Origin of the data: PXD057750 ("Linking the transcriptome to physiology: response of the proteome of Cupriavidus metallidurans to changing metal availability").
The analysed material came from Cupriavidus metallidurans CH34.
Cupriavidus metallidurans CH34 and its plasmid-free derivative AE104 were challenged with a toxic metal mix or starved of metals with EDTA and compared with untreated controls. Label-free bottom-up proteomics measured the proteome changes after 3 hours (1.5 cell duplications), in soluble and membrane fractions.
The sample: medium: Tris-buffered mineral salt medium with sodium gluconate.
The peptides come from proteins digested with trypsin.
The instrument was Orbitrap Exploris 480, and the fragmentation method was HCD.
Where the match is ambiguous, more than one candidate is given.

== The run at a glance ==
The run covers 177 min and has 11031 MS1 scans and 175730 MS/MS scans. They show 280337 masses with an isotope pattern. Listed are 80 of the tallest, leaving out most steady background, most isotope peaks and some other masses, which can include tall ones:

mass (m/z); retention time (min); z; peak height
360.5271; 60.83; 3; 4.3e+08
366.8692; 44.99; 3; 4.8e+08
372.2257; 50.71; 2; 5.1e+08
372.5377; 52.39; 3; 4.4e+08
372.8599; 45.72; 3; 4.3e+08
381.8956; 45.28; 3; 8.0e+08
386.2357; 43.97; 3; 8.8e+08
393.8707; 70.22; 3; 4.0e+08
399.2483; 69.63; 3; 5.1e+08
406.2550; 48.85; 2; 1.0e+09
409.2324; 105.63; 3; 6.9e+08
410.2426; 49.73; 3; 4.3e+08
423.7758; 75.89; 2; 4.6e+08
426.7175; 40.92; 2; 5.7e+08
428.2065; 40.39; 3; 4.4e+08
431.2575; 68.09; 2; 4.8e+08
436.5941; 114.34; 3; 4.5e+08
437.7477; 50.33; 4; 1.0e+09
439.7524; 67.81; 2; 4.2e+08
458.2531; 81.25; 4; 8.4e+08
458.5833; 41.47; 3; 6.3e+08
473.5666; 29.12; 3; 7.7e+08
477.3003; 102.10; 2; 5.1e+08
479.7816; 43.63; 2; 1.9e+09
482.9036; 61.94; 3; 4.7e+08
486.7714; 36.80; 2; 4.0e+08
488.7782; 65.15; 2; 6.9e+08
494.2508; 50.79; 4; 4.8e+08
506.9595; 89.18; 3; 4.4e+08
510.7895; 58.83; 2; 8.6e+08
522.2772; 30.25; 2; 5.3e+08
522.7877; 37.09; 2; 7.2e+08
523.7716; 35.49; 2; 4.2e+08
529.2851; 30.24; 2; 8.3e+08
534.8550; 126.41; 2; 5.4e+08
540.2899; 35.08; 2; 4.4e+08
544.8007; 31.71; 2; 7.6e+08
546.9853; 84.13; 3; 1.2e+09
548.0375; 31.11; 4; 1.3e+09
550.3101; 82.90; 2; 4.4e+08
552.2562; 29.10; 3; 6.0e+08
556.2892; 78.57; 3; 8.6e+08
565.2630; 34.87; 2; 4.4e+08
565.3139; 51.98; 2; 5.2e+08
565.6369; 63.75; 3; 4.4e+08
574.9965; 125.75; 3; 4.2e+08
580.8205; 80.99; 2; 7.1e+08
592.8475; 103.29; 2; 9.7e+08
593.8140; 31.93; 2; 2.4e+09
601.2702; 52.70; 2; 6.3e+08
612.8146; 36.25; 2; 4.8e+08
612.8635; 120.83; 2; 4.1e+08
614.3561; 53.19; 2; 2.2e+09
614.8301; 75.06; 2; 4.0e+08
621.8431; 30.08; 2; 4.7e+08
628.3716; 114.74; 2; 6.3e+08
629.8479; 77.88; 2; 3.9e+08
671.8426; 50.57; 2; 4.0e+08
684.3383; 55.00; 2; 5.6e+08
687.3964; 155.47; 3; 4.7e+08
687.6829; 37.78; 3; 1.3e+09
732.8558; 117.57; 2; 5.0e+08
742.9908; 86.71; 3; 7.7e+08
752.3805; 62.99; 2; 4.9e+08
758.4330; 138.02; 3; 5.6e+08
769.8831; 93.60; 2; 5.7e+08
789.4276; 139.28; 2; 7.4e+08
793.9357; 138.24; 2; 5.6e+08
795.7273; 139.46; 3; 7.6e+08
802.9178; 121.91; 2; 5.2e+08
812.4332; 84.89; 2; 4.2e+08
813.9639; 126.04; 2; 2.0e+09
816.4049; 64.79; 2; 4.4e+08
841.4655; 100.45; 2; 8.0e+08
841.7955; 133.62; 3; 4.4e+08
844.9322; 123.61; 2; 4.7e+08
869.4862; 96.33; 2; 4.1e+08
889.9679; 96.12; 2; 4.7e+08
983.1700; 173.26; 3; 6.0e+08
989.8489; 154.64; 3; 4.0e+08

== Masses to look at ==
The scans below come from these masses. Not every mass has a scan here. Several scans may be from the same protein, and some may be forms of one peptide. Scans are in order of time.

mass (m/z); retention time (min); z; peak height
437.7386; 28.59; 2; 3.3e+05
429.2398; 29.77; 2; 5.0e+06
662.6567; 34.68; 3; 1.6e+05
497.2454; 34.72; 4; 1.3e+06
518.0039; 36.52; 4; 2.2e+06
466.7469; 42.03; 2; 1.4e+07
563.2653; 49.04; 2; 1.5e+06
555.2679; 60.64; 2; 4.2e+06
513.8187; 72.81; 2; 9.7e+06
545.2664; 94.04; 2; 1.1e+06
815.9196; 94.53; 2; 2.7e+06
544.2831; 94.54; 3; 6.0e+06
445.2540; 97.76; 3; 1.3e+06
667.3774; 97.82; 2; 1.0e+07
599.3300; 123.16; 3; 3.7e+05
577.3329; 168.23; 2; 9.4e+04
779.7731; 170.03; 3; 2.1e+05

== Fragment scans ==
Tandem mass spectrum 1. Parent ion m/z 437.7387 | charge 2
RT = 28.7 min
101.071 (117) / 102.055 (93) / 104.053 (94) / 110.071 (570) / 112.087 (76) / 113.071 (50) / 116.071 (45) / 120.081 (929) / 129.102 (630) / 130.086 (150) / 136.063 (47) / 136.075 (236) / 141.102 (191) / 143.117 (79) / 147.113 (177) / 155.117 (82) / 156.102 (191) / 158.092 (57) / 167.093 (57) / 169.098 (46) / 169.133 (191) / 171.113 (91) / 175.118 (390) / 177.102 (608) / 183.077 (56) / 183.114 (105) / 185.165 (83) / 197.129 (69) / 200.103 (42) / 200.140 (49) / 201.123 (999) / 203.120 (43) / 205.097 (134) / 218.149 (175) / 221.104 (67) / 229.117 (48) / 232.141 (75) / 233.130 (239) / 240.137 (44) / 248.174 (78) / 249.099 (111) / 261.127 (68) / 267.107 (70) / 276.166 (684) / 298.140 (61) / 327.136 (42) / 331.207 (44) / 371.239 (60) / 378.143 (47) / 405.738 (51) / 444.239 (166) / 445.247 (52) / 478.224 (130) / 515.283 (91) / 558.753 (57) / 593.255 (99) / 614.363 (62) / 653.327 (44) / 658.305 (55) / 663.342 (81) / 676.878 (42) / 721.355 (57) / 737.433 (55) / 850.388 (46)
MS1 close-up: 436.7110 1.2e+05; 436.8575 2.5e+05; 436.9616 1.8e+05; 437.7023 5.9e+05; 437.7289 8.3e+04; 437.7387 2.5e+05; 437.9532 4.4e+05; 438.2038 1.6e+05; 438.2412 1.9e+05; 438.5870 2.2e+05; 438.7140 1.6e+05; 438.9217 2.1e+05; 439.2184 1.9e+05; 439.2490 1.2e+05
Proposed peptide: M[Oxidation]LVAPEAK (prob. 0.99)
Source protein: Enoyl-CoA hydratase/carnithine racemase (Rmet_0389, Q1LRF1)
Peaks accounted for: E immonium at 102.055, M immonium at 104.053, y(1)-H2O at 129.102, y(1)-NH3 at 130.086, y(1) at 147.113, b(2)-CH4SO at 197.129, y(2)-H2O at 200.140, y(2)-NH3 at 201.123, y(2) at 218.149, a(2) at 233.130, b(2) at 261.127, internal-APE at 298.140, parent-CH4SO 2+ at 405.738, y(4) at 444.239, y(5) at 515.283

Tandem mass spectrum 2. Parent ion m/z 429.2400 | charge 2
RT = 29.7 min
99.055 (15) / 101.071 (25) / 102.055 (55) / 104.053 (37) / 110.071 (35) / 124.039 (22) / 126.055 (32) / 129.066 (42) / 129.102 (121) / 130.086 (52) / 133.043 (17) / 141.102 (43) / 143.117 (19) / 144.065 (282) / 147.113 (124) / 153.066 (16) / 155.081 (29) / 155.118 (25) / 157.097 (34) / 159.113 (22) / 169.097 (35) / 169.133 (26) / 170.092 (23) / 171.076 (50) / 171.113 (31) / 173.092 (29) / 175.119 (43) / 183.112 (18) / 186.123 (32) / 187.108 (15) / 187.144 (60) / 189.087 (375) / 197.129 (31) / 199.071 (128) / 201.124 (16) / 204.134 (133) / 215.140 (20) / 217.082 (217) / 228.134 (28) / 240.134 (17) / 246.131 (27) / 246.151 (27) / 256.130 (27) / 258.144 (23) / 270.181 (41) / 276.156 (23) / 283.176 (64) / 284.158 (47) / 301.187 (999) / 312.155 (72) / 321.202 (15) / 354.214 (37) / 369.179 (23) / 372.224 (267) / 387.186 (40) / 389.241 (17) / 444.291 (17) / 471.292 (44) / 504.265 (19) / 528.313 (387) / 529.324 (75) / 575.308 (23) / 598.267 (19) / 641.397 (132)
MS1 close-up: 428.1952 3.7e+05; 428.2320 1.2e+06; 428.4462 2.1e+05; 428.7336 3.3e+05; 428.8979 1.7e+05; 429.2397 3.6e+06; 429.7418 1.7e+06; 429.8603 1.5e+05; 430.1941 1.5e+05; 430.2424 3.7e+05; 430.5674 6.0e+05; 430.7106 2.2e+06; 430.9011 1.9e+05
Proposed peptide: DTLGVAPGK (prob. 0.99)
Source protein: Methyltransferase (Rmet_4140, Q1LFR9)
Peaks accounted for: y(1)-H2O at 129.102, y(1)-NH3 at 130.086, internal-AP-CO at 141.102, internal-LG-CO at 143.117, y(1) at 147.113, internal-PG at 155.081, internal-GV at 157.097, internal-AP at 169.097, internal-LG at 171.113, y(2)-H2O at 186.123, y(2)-NH3 at 187.108, internal-TL-CO at 187.144, a(2) at 189.087, internal-TL-H2O at 197.129, b(2)-H2O at 199.071, y(2) at 204.134, internal-TL at 215.140, b(2) at 217.082, internal-GVA at 228.134, internal-LGV at 270.181, y(3)-H2O at 283.176, y(3)-NH3 at 284.158, y(3) at 301.187, b(3)-H2O at 312.155, y(7) 2+ at 321.202, y(4)-H2O at 354.214, b(4)-H2O at 369.179, y(4) at 372.224, b(4) at 387.186, y(5) at 471.292, y(6) at 528.313, y(7) at 641.397

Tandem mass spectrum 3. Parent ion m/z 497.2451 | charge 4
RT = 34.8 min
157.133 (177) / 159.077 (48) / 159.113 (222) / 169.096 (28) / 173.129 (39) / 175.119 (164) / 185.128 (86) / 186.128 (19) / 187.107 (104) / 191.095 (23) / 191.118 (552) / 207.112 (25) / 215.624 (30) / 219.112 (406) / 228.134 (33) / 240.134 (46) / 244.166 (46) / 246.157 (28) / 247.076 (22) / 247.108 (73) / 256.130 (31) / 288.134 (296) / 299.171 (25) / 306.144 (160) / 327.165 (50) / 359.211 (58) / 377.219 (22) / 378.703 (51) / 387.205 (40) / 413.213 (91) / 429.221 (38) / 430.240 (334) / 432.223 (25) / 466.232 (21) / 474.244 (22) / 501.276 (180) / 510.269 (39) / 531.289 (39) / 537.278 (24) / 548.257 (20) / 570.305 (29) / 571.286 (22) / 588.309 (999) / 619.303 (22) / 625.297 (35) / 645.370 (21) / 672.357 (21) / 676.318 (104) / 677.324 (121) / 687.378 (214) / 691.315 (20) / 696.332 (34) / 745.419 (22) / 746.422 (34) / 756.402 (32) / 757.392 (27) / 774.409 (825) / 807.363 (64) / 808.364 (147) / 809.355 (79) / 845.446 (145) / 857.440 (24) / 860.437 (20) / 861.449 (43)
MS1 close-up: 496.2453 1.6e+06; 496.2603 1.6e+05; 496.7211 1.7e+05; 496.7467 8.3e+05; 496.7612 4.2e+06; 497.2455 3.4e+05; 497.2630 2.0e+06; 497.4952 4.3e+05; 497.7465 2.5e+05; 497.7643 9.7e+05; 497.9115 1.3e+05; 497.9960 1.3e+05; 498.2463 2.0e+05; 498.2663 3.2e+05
Proposed peptide: AIHHAAAQGFSAQADTYAR (prob. 0.90)
Source protein: Methyltransferase (Rmet_4140, Q1LFR9)
Peaks accounted for: a(2) at 157.133, y(1) at 175.119, b(2) at 185.128, y(2) at 246.157, b(9) 2+ at 429.221, y(4) at 510.269, y(5) at 625.297, b(7) at 672.357, y(6) at 696.332, y(7)-NH3 at 807.363, b(9) at 857.440

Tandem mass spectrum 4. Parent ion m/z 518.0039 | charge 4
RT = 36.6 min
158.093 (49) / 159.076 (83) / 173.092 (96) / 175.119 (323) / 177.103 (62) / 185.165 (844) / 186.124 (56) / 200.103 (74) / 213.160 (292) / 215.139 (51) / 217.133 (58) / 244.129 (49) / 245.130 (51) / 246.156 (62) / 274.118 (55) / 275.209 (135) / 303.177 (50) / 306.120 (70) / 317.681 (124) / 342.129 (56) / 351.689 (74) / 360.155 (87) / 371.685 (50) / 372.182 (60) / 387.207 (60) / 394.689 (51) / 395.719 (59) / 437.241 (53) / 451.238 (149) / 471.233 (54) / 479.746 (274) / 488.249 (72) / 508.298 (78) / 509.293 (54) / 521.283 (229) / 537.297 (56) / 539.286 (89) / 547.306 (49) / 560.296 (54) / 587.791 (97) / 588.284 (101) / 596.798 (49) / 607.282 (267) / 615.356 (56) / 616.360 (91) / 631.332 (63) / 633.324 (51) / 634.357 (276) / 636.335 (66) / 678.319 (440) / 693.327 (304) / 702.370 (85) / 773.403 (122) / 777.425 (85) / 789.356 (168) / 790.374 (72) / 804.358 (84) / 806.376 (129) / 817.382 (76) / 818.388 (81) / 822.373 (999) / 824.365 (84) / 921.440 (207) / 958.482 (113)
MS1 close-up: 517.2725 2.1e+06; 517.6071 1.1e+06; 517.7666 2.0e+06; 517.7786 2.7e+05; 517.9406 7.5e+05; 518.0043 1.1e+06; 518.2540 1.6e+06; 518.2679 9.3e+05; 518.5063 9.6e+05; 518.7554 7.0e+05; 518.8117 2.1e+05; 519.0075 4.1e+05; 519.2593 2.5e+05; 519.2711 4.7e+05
Proposed peptide: TAIHHAAAQGFSAQADT[Dehydrated]YAR (prob. 0.55) / TAIHHAAAQGFSAQAD[Dehydrated]TYAR (prob. 0.35)
The site of the modification is ambiguous.
Source protein: Methyltransferase (Rmet_4140, Q1LFR9)
Peaks accounted for under the best match: y(1)-NH3 at 158.093, internal-SA at 159.076, b(2) at 173.092, y(1) at 175.119, internal-AQ at 200.103, y(2) at 246.156, b(7) 2+ at 351.689, b(8) 2+ at 387.207, y(7)-H2O 2+ at 394.689, b(9) 2+ at 451.238, b(10)-NH3 2+ at 471.233, b(10) 2+ at 479.746, b(15) 3+ at 488.249, b(5) at 560.296, b(12)-H2O 2+ at 587.791, b(12)-NH3 2+ at 588.284, b(12) 2+ at 596.798, y(5) at 607.282, b(6) at 631.332, y(6) at 678.319, b(7) at 702.370, b(8) at 773.403, y(7)-NH3 at 789.356, y(7) at 806.376, b(17)-NH3 2+ at 822.373, b(10) at 958.482

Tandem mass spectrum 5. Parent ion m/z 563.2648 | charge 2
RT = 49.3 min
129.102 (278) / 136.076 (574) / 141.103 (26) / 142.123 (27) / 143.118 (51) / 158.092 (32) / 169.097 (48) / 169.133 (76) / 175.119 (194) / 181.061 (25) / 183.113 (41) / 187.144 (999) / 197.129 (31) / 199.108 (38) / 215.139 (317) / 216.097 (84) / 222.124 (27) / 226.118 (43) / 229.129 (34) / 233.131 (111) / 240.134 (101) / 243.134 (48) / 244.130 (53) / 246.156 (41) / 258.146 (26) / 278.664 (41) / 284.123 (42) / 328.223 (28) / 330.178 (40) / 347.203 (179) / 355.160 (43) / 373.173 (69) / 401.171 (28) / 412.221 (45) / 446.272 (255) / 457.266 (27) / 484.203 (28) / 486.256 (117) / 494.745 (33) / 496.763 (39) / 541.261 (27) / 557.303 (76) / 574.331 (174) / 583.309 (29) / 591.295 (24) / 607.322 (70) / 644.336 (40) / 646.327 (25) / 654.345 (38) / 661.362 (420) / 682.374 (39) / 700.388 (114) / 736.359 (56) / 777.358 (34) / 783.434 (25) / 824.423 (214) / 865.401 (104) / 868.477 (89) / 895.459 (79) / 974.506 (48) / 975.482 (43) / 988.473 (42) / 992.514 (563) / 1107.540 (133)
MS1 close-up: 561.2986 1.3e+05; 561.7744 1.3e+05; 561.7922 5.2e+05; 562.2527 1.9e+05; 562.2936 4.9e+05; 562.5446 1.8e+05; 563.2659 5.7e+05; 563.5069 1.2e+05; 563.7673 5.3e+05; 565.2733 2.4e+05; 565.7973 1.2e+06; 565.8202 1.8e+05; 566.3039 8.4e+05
Proposed peptide: M[Oxidation]LEEGEVFR (prob. 0.90)
Source protein: Enoyl-CoA hydratase/carnithine racemase (Rmet_0389, Q1LRF1)
Peaks accounted for: y(1)-NH3 at 158.092, y(1) at 175.119, b(2)-CH4SO at 197.129, a(2) at 233.131, y(5) at 607.322, y(6) at 736.359, y(7) at 865.401

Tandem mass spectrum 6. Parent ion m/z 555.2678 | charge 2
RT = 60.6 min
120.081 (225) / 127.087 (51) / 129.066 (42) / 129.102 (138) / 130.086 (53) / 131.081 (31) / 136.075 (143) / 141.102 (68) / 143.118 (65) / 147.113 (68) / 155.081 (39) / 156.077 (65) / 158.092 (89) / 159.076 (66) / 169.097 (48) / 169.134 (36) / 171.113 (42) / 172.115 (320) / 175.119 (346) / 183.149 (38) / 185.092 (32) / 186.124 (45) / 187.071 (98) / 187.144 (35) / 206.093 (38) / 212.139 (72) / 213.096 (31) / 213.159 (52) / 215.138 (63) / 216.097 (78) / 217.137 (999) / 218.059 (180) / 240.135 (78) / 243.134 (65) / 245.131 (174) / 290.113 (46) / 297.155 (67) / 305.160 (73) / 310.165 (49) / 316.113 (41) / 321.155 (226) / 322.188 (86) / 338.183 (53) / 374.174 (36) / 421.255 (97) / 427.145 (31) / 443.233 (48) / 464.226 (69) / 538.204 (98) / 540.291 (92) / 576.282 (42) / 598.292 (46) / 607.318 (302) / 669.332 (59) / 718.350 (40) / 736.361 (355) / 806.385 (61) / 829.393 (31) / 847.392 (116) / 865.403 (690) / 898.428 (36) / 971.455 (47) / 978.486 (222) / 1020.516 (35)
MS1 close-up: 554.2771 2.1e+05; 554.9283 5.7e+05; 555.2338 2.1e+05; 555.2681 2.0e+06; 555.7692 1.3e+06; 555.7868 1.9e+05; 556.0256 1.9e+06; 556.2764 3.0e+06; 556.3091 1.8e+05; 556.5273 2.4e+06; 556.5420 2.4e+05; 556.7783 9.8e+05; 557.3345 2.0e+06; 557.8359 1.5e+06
Relative to scan 5, this peptide measures about 15.99 Da lighter. Recurring here: that scan's y(1), y(5), y(6) and y(7).
Proposed peptide: MLEEGEVFR (prob. 0.99)
Source protein: Enoyl-CoA hydratase/carnithine racemase (Rmet_0389, Q1LRF1)
Peaks accounted for: F immonium at 120.081, y(1)-NH3 at 158.092, internal-EG-CO at 159.076, y(1) at 175.119, internal-EG at 187.071, internal-LE-CO at 215.138, a(2) at 217.137, internal-LE at 243.134, b(2) at 245.131, y(2)-NH3 at 305.160, internal-EEG at 316.113, y(2) at 322.188, b(3) at 374.174, y(3) at 421.255, y(5) at 607.318, y(6)-H2O at 718.350, y(6) at 736.361, y(7)-H2O at 847.392, y(7) at 865.403, y(8) at 978.486

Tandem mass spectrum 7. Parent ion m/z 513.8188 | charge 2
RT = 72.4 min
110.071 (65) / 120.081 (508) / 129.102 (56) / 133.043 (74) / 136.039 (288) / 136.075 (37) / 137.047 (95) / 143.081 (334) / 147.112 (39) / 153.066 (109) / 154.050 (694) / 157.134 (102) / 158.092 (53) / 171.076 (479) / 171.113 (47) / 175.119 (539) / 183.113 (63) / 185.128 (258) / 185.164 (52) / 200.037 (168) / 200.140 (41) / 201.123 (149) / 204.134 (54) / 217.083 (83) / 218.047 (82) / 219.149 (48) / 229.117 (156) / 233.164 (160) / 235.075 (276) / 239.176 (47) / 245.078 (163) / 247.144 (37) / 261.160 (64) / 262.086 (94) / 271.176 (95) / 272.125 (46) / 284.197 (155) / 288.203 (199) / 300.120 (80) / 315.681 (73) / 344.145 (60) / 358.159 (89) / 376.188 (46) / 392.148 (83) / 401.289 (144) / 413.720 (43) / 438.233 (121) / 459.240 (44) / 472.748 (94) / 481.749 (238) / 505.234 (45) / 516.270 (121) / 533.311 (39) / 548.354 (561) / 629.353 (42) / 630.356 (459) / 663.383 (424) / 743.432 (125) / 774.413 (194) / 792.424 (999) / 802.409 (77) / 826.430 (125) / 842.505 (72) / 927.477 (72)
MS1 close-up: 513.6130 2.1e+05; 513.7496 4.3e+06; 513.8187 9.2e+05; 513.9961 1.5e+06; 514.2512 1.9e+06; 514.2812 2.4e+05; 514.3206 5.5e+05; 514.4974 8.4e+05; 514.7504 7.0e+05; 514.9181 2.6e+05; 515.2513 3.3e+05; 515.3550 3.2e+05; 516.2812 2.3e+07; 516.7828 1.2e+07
Proposed peptide: LAVLPASSLR (prob. 0.99)
Source protein: Enoyl-CoA hydratase/carnithine racemase (Rmet_0389, Q1LRF1)
Peaks accounted for: a(2) at 157.134, y(1)-NH3 at 158.092, y(1) at 175.119, b(2) at 185.128, y(2)-NH3 at 271.176, b(3) at 284.197, y(2) at 288.203, y(6) 2+ at 315.681, y(6) at 630.356, y(8) at 842.505
Apparently also in the isolation window: SM[Oxidation]EDFLIR (2+, m/z 513.75): b(2) at 235.075, y(3) at 401.289, y(4) at 548.354, y(5) at 663.383, y(6) at 792.424

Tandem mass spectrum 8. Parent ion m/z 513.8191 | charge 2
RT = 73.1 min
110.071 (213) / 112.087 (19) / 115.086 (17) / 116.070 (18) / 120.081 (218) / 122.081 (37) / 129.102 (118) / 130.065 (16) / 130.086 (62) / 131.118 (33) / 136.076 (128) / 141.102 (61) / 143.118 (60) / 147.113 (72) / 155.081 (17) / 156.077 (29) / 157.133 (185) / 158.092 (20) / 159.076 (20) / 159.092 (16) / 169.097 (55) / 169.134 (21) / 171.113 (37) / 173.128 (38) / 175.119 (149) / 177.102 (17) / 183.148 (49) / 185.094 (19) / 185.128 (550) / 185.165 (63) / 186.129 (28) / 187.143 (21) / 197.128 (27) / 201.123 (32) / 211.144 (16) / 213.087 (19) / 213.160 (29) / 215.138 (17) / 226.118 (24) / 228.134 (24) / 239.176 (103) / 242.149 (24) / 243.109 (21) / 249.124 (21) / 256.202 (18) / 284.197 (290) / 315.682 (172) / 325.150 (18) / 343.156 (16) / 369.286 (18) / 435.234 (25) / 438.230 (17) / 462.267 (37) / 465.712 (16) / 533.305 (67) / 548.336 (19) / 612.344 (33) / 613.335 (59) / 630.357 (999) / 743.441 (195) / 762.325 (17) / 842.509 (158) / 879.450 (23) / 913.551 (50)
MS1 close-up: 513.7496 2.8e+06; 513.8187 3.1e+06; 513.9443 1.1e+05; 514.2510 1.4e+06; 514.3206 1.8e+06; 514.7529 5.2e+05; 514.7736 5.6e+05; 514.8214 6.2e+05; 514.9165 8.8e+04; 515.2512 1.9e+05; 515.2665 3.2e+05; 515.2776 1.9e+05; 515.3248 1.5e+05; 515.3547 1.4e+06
The same precursor as scan 7. The peaks in common include that scan's b(2), b(3), y(1), y(6), y(6) 2+ and y(8).
Proposed peptide: LAVLPASSLR (prob. 0.99)
Source protein: Enoyl-CoA hydratase/carnithine racemase (Rmet_0389, Q1LRF1)
Peaks accounted for: R-NH3 immonium at 112.087, internal-PA-CO at 141.102, internal-AV-CO at 143.118, a(2) at 157.133, y(1)-NH3 at 158.092, internal-AS at 159.076, internal-PA at 169.097, internal-AV at 171.113, internal-SL-CO at 173.128, y(1) at 175.119, internal-LP-CO at 183.148, b(2) at 185.128, internal-VL-CO at 185.165, internal-SL at 201.123, internal-LP at 211.144, internal-VL at 213.160, a(3) at 256.202, b(3) at 284.197, y(6) 2+ at 315.682, y(4) at 462.267, y(5) at 533.305, y(6)-H2O at 612.344, y(6)-NH3 at 613.335, y(6) at 630.357, y(7) at 743.441, y(8) at 842.509, y(9) at 913.551

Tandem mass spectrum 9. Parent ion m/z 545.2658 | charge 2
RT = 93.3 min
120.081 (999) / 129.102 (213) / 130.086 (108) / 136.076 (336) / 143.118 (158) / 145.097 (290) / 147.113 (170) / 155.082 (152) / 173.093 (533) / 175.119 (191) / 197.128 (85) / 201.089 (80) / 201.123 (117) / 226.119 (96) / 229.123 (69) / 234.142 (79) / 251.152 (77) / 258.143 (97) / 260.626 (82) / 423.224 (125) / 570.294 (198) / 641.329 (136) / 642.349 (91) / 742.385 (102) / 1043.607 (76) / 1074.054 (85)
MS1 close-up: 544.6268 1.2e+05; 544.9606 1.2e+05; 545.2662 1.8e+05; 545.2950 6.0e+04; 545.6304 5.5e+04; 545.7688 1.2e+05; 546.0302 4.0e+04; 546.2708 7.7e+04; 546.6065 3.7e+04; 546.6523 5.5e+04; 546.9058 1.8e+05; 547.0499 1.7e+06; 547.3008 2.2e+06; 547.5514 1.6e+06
Proposed peptide: EAFTAFFEK (prob. 0.99)
Source protein: Enoyl-CoA hydratase/carnithine racemase (Rmet_0389, Q1LRF1)
Peaks accounted for: F immonium at 120.081, y(1)-H2O at 129.102, y(1)-NH3 at 130.086, y(1) at 147.113, a(2) at 173.093, b(2) at 201.089, y(2)-H2O at 258.143, y(3) at 423.224, y(4) at 570.294, y(5) at 641.329, y(6) at 742.385

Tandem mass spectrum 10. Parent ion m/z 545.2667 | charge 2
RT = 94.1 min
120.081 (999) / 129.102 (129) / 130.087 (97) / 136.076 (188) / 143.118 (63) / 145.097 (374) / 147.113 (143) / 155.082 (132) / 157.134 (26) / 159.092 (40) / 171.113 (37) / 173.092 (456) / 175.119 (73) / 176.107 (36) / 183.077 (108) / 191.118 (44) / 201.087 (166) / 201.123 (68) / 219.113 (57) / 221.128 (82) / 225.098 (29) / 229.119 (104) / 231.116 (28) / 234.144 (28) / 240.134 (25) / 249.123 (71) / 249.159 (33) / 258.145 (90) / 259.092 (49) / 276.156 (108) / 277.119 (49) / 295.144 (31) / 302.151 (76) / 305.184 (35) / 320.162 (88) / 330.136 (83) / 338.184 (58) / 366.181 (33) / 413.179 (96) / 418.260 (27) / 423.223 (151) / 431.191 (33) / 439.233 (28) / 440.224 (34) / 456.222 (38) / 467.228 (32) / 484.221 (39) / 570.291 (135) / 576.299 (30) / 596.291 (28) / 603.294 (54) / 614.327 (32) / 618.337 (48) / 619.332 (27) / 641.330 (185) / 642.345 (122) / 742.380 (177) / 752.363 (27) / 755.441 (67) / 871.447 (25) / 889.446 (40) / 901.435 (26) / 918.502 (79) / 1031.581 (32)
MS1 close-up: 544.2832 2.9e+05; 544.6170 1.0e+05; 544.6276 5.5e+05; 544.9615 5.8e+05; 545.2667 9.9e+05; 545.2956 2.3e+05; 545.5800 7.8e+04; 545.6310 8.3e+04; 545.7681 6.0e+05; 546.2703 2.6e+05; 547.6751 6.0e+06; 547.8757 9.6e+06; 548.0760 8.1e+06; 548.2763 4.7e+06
Same precursor as scan 9. The peaks in common include scan 9's b(2), y(1), y(3), y(4), y(5) and y(6).
Proposed peptide: EAFTAFFEK (prob. 0.99)
Source protein: Enoyl-CoA hydratase/carnithine racemase (Rmet_0389, Q1LRF1)
Peaks accounted for: F immonium at 120.081, y(1)-H2O at 129.102, y(1)-NH3 at 130.087, y(1) at 147.113, a(2) at 173.092, b(2)-H2O at 183.077, internal-AF-CO at 191.118, b(2) at 201.087, internal-AF at 219.113, internal-FT-CO at 221.128, internal-FT at 249.123, y(2)-H2O at 258.145, y(2) at 276.156, internal-FE at 277.119, internal-FF at 295.144, a(3) at 320.162, internal-AFF at 366.181, y(3) at 423.223, b(4)-H2O at 431.191, internal-FTAF at 467.228, y(4) at 570.291, y(5) at 641.330, y(6) at 742.380, y(7) at 889.446

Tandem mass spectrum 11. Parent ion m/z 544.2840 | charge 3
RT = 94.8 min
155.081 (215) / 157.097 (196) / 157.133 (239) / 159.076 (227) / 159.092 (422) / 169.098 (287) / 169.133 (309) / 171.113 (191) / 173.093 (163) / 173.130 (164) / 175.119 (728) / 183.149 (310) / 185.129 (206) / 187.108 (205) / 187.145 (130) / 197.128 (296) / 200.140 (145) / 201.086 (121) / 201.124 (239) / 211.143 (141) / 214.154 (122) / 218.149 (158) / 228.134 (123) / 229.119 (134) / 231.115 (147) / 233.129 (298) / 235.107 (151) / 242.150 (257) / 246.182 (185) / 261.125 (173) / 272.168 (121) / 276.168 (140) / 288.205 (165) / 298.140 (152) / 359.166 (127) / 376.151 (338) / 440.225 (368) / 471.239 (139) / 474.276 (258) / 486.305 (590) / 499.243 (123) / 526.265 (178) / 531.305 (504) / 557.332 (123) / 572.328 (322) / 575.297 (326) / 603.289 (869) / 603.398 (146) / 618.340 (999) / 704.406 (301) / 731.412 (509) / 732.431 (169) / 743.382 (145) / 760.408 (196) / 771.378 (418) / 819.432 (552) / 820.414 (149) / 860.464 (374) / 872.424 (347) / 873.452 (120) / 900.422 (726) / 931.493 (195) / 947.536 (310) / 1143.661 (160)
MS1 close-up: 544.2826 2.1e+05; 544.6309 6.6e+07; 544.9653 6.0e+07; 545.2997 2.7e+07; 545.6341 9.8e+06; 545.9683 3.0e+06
Proposed peptide: GRPEYPAELSGWLR (prob. 0.99)
Source protein: Methyltransferase (Rmet_4140, Q1LFR9)
Peaks accounted for: W immonium at 159.092, y(1) at 175.119, y(2) at 288.205, internal-PAE at 298.140, b(4) at 440.225, y(4) at 531.305, a(5) at 575.297, b(5) at 603.289, y(5) at 618.340, y(6) at 731.412, a(7) at 743.382, b(7) at 771.378, y(7) at 860.464, a(8) at 872.424, b(8) at 900.422, y(8) at 931.493
Apparently also in the isolation window: LPYDPVKDFAPITR (3+, m/z 544.63): b(2) at 211.143, y(2) at 276.168, y(4) at 486.305, y(6) at 704.406, y(7) at 819.432, y(8) at 947.536

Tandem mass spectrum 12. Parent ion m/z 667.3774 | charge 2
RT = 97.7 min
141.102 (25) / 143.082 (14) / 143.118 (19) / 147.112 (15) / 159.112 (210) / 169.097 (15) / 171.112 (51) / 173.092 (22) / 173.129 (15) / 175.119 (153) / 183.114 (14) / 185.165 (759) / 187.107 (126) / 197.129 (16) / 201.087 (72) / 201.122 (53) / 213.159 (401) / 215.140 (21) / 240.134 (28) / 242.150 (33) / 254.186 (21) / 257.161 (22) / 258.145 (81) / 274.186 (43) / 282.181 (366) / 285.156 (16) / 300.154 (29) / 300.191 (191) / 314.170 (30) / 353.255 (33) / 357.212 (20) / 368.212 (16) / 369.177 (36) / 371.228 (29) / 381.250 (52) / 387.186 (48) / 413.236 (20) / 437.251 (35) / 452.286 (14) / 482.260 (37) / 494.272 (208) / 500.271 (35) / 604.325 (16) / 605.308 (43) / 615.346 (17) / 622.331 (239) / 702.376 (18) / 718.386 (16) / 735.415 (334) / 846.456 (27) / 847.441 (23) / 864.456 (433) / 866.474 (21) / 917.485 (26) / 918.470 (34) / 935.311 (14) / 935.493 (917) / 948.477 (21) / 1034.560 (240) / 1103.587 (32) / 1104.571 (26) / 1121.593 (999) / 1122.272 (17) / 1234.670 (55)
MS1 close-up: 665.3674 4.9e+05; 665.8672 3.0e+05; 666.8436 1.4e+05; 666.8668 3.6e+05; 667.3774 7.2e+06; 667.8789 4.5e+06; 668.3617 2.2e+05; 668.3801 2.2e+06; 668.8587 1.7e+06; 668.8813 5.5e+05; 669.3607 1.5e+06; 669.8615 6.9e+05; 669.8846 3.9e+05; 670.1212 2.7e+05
Proposed peptide: VLSVAELQGYVR (prob. 0.99)
Source protein: Enoyl-CoA hydratase/carnithine racemase (Rmet_0389, Q1LRF1)
Peaks accounted for: internal-VA-CO at 143.118, internal-SV-CO at 159.112, internal-SV-H2O at 169.097, internal-VA at 171.112, internal-AE-CO at 173.092, internal-LS-CO at 173.129, y(1) at 175.119, internal-LS-H2O at 183.114, a(2) at 185.165, internal-SV at 187.107, internal-AE at 201.087, internal-LS at 201.122, b(2) at 213.159, internal-SVA-H2O at 240.134, internal-LQ at 242.150, y(2)-NH3 at 257.161, internal-SVA at 258.145, y(2) at 274.186, b(3)-H2O at 282.181, internal-VAE at 300.154, b(3) at 300.191, internal-AEL at 314.170, y(6) 2+ at 368.212, internal-LSVA at 371.228, b(4)-H2O at 381.250, internal-SVAE at 387.186, internal-VAEL at 413.236, y(3) at 437.251, b(5)-H2O at 452.286, y(4) at 494.272, y(5)-NH3 at 605.308, y(5) at 622.331, y(6)-NH3 at 718.386, y(6) at 735.415, y(7) at 864.456, y(8)-H2O at 917.485, y(8)-NH3 at 918.470, y(8) at 935.493, y(9) at 1034.560, y(10)-H2O at 1103.587, y(10)-NH3 at 1104.571, y(10) at 1121.593, y(11) at 1234.670

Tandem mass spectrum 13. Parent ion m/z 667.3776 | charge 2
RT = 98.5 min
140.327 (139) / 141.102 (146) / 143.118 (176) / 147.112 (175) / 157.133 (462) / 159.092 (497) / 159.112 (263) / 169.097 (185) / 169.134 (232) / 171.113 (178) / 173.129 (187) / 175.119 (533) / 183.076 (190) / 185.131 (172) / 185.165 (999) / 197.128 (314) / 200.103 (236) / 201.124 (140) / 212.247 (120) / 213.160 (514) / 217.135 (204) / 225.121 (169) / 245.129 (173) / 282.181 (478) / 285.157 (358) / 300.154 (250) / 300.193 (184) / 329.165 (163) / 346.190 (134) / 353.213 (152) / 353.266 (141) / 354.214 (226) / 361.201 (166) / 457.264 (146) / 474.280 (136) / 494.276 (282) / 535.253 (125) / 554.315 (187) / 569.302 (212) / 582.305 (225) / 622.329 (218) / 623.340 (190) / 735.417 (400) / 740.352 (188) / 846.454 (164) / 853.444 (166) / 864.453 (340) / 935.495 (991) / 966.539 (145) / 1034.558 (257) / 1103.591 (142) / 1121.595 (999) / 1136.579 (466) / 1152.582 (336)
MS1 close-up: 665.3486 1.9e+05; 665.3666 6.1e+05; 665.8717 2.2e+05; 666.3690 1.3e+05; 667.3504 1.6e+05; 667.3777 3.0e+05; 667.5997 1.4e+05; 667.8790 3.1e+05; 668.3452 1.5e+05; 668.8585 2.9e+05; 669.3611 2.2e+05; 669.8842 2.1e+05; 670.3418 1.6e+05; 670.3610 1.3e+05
The same precursor as scan 12. Shared peaks include scan 12's y(1), y(4), y(5), y(6), y(7), y(8), y(9) and y(10).
Proposed peptide: VLSVAELQGYVR (prob. 0.99)
Source protein: Enoyl-CoA hydratase/carnithine racemase (Rmet_0389, Q1LRF1)
Peaks accounted for: internal-VA-CO at 143.118, internal-VA at 171.113, internal-LS-CO at 173.129, y(1) at 175.119, a(2) at 185.165, internal-LS at 201.124, b(2) at 213.160, b(3)-H2O at 282.181, internal-VAE at 300.154, b(3) at 300.193, y(4) at 494.276, y(5) at 622.329, y(6) at 735.417, y(7)-H2O at 846.454, y(7) at 864.453, y(8) at 935.495, y(9) at 1034.558, y(10)-H2O at 1103.591, y(10) at 1121.595

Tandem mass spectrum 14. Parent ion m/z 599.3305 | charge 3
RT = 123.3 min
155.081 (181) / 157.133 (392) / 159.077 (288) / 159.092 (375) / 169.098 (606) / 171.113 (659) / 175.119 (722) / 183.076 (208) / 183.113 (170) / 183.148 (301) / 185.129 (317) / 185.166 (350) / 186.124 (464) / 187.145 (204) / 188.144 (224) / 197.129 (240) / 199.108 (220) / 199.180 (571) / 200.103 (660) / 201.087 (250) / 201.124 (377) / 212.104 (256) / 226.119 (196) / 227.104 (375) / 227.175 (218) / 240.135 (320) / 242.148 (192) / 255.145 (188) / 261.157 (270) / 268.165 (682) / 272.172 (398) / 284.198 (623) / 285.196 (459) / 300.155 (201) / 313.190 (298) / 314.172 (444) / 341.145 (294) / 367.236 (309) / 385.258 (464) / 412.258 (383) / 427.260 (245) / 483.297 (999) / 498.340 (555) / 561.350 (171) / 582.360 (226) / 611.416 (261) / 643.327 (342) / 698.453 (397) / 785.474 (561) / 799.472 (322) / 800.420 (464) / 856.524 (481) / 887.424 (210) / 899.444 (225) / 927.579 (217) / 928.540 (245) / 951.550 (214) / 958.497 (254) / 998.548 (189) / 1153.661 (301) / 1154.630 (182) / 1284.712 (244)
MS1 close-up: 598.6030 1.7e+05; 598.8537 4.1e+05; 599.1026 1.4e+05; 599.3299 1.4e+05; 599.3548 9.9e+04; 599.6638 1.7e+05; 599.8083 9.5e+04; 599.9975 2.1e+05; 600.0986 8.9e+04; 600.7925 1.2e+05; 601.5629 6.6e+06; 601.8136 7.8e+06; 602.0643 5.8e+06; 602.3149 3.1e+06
Proposed peptide: AQLGLC[Carbamidomethyl]PEAASSLLLPR (prob. 0.99)
Source protein: Enoyl-CoA hydratase/carnithine racemase (Rmet_0389, Q1LRF1)
Peaks accounted for: y(1) at 175.119, b(2)-NH3 at 183.076, b(2) at 200.103, y(2)-NH3 at 255.145, y(2) at 272.172, internal-LGL at 284.198, a(3) at 285.196, b(3) at 313.190, y(3) at 385.258, internal-QLGL at 412.258, b(5) at 483.297, y(4) at 498.340, y(5) at 611.416, b(6) at 643.327, y(6) at 698.453, y(7) at 785.474, y(8) at 856.524, y(9) at 927.579, y(11) at 1153.661

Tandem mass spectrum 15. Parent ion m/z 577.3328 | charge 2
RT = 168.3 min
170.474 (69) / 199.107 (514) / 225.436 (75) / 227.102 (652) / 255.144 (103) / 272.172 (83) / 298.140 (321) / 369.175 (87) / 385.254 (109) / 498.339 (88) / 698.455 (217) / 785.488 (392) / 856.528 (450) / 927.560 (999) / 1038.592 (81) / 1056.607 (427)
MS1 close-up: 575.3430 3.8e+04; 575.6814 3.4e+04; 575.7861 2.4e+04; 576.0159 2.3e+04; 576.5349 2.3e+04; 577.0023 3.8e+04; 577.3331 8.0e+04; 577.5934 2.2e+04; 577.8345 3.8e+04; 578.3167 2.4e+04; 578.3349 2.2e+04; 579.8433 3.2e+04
Against scan 14, this peptide measures about 642.32 Da lighter. Shared peaks include scan 14's y(2), y(3), y(4), y(6), y(7), y(8) and y(9).
Proposed peptide: PEAASSLLLPR (prob. 0.99)
Source protein: Enoyl-CoA hydratase/carnithine racemase (Rmet_0389, Q1LRF1)
Peaks accounted for: a(2) at 199.107, b(2) at 227.102, y(2)-NH3 at 255.144, y(2) at 272.172, b(3) at 298.140, b(4) at 369.175, y(3) at 385.254, y(4) at 498.339, y(6) at 698.455, y(7) at 785.488, y(8) at 856.528, y(9) at 927.560, y(10)-H2O at 1038.592, y(10) at 1056.607

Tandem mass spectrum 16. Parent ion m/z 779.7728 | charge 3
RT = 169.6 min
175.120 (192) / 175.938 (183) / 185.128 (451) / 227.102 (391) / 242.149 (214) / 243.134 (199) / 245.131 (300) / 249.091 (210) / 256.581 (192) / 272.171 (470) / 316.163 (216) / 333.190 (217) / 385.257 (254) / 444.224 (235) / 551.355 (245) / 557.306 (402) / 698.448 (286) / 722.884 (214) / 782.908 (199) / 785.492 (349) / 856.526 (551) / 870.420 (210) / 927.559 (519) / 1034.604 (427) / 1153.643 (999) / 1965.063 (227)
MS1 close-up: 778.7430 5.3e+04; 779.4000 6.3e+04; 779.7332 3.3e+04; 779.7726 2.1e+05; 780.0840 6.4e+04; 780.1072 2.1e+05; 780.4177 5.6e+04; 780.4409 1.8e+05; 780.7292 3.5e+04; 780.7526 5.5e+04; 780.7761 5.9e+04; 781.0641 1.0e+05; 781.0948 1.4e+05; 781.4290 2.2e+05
Compared with scan 14, this peptide measures about 541.33 Da heavier. Recurring here: scan 14's y(1), y(2), y(3), y(6), y(7), y(8), y(9) and y(11).
Proposed peptide: LALPFAQLGLC[Carbamidomethyl]PEAASSLLLPR (prob. 0.90)
Source protein: Enoyl-CoA hydratase/carnithine racemase (Rmet_0389, Q1LRF1)
Peaks accounted for: y(1) at 175.120, b(2) at 185.128, internal-PE at 227.102, internal-QL at 242.149, y(2) at 272.171, internal-PFA at 316.163, y(3) at 385.257, internal-PFAQ at 444.224, internal-PFAQL at 557.306, y(6) at 698.448, y(7) at 785.492, y(8) at 856.526, y(9) at 927.559, y(11) at 1153.643

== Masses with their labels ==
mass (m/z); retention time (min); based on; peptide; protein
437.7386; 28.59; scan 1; M[Oxidation]LVAPEAK; Enoyl-CoA hydratase/carnithine racemase (Q1LRF1)
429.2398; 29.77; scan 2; DTLGVAPGK; Methyltransferase (Q1LFR9)
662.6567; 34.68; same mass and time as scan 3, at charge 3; AIHHAAAQGFSAQADTYAR; Methyltransferase (Q1LFR9)
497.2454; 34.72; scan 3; AIHHAAAQGFSAQADTYAR; Methyltransferase (Q1LFR9)
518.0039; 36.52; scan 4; TAIHHAAAQGFSAQADT[Dehydrated]YAR (site uncertain); Methyltransferase (Q1LFR9)
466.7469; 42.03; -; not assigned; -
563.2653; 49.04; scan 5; M[Oxidation]LEEGEVFR; Enoyl-CoA hydratase/carnithine racemase (Q1LRF1)
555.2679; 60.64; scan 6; MLEEGEVFR; Enoyl-CoA hydratase/carnithine racemase (Q1LRF1)
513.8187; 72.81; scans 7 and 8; LAVLPASSLR; Enoyl-CoA hydratase/carnithine racemase (Q1LRF1)
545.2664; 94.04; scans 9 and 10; EAFTAFFEK; Enoyl-CoA hydratase/carnithine racemase (Q1LRF1)
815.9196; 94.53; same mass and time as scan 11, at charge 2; GRPEYPAELSGWLR; Methyltransferase (Q1LFR9)
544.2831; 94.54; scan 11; GRPEYPAELSGWLR; Methyltransferase (Q1LFR9)
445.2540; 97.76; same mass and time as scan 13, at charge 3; VLSVAELQGYVR; Enoyl-CoA hydratase/carnithine racemase (Q1LRF1)
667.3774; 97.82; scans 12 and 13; VLSVAELQGYVR; Enoyl-CoA hydratase/carnithine racemase (Q1LRF1)
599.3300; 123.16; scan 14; AQLGLC[Carbamidomethyl]PEAASSLLLPR; Enoyl-CoA hydratase/carnithine racemase (Q1LRF1)
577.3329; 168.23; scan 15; PEAASSLLLPR; Enoyl-CoA hydratase/carnithine racemase (Q1LRF1)
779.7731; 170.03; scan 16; LALPFAQLGLC[Carbamidomethyl]PEAASSLLLPR; Enoyl-CoA hydratase/carnithine racemase (Q1LRF1)

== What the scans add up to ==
- Scans 1, 5, 6, 7, 8, 9, 10, 12, 13, 14, 15 and 16: 8 peptides of Enoyl-CoA hydratase/carnithine racemase (Rmet_0389, Q1LRF1). These scans cover residues 127-148, 179-190, 196-205, 223-231 and 233-249 of its 258 residues.
- Scans 2, 3, 4 and 11: 4 peptides of Methyltransferase (Rmet_4140, Q1LFR9). These scans cover residues 2-44 of its 255 residues.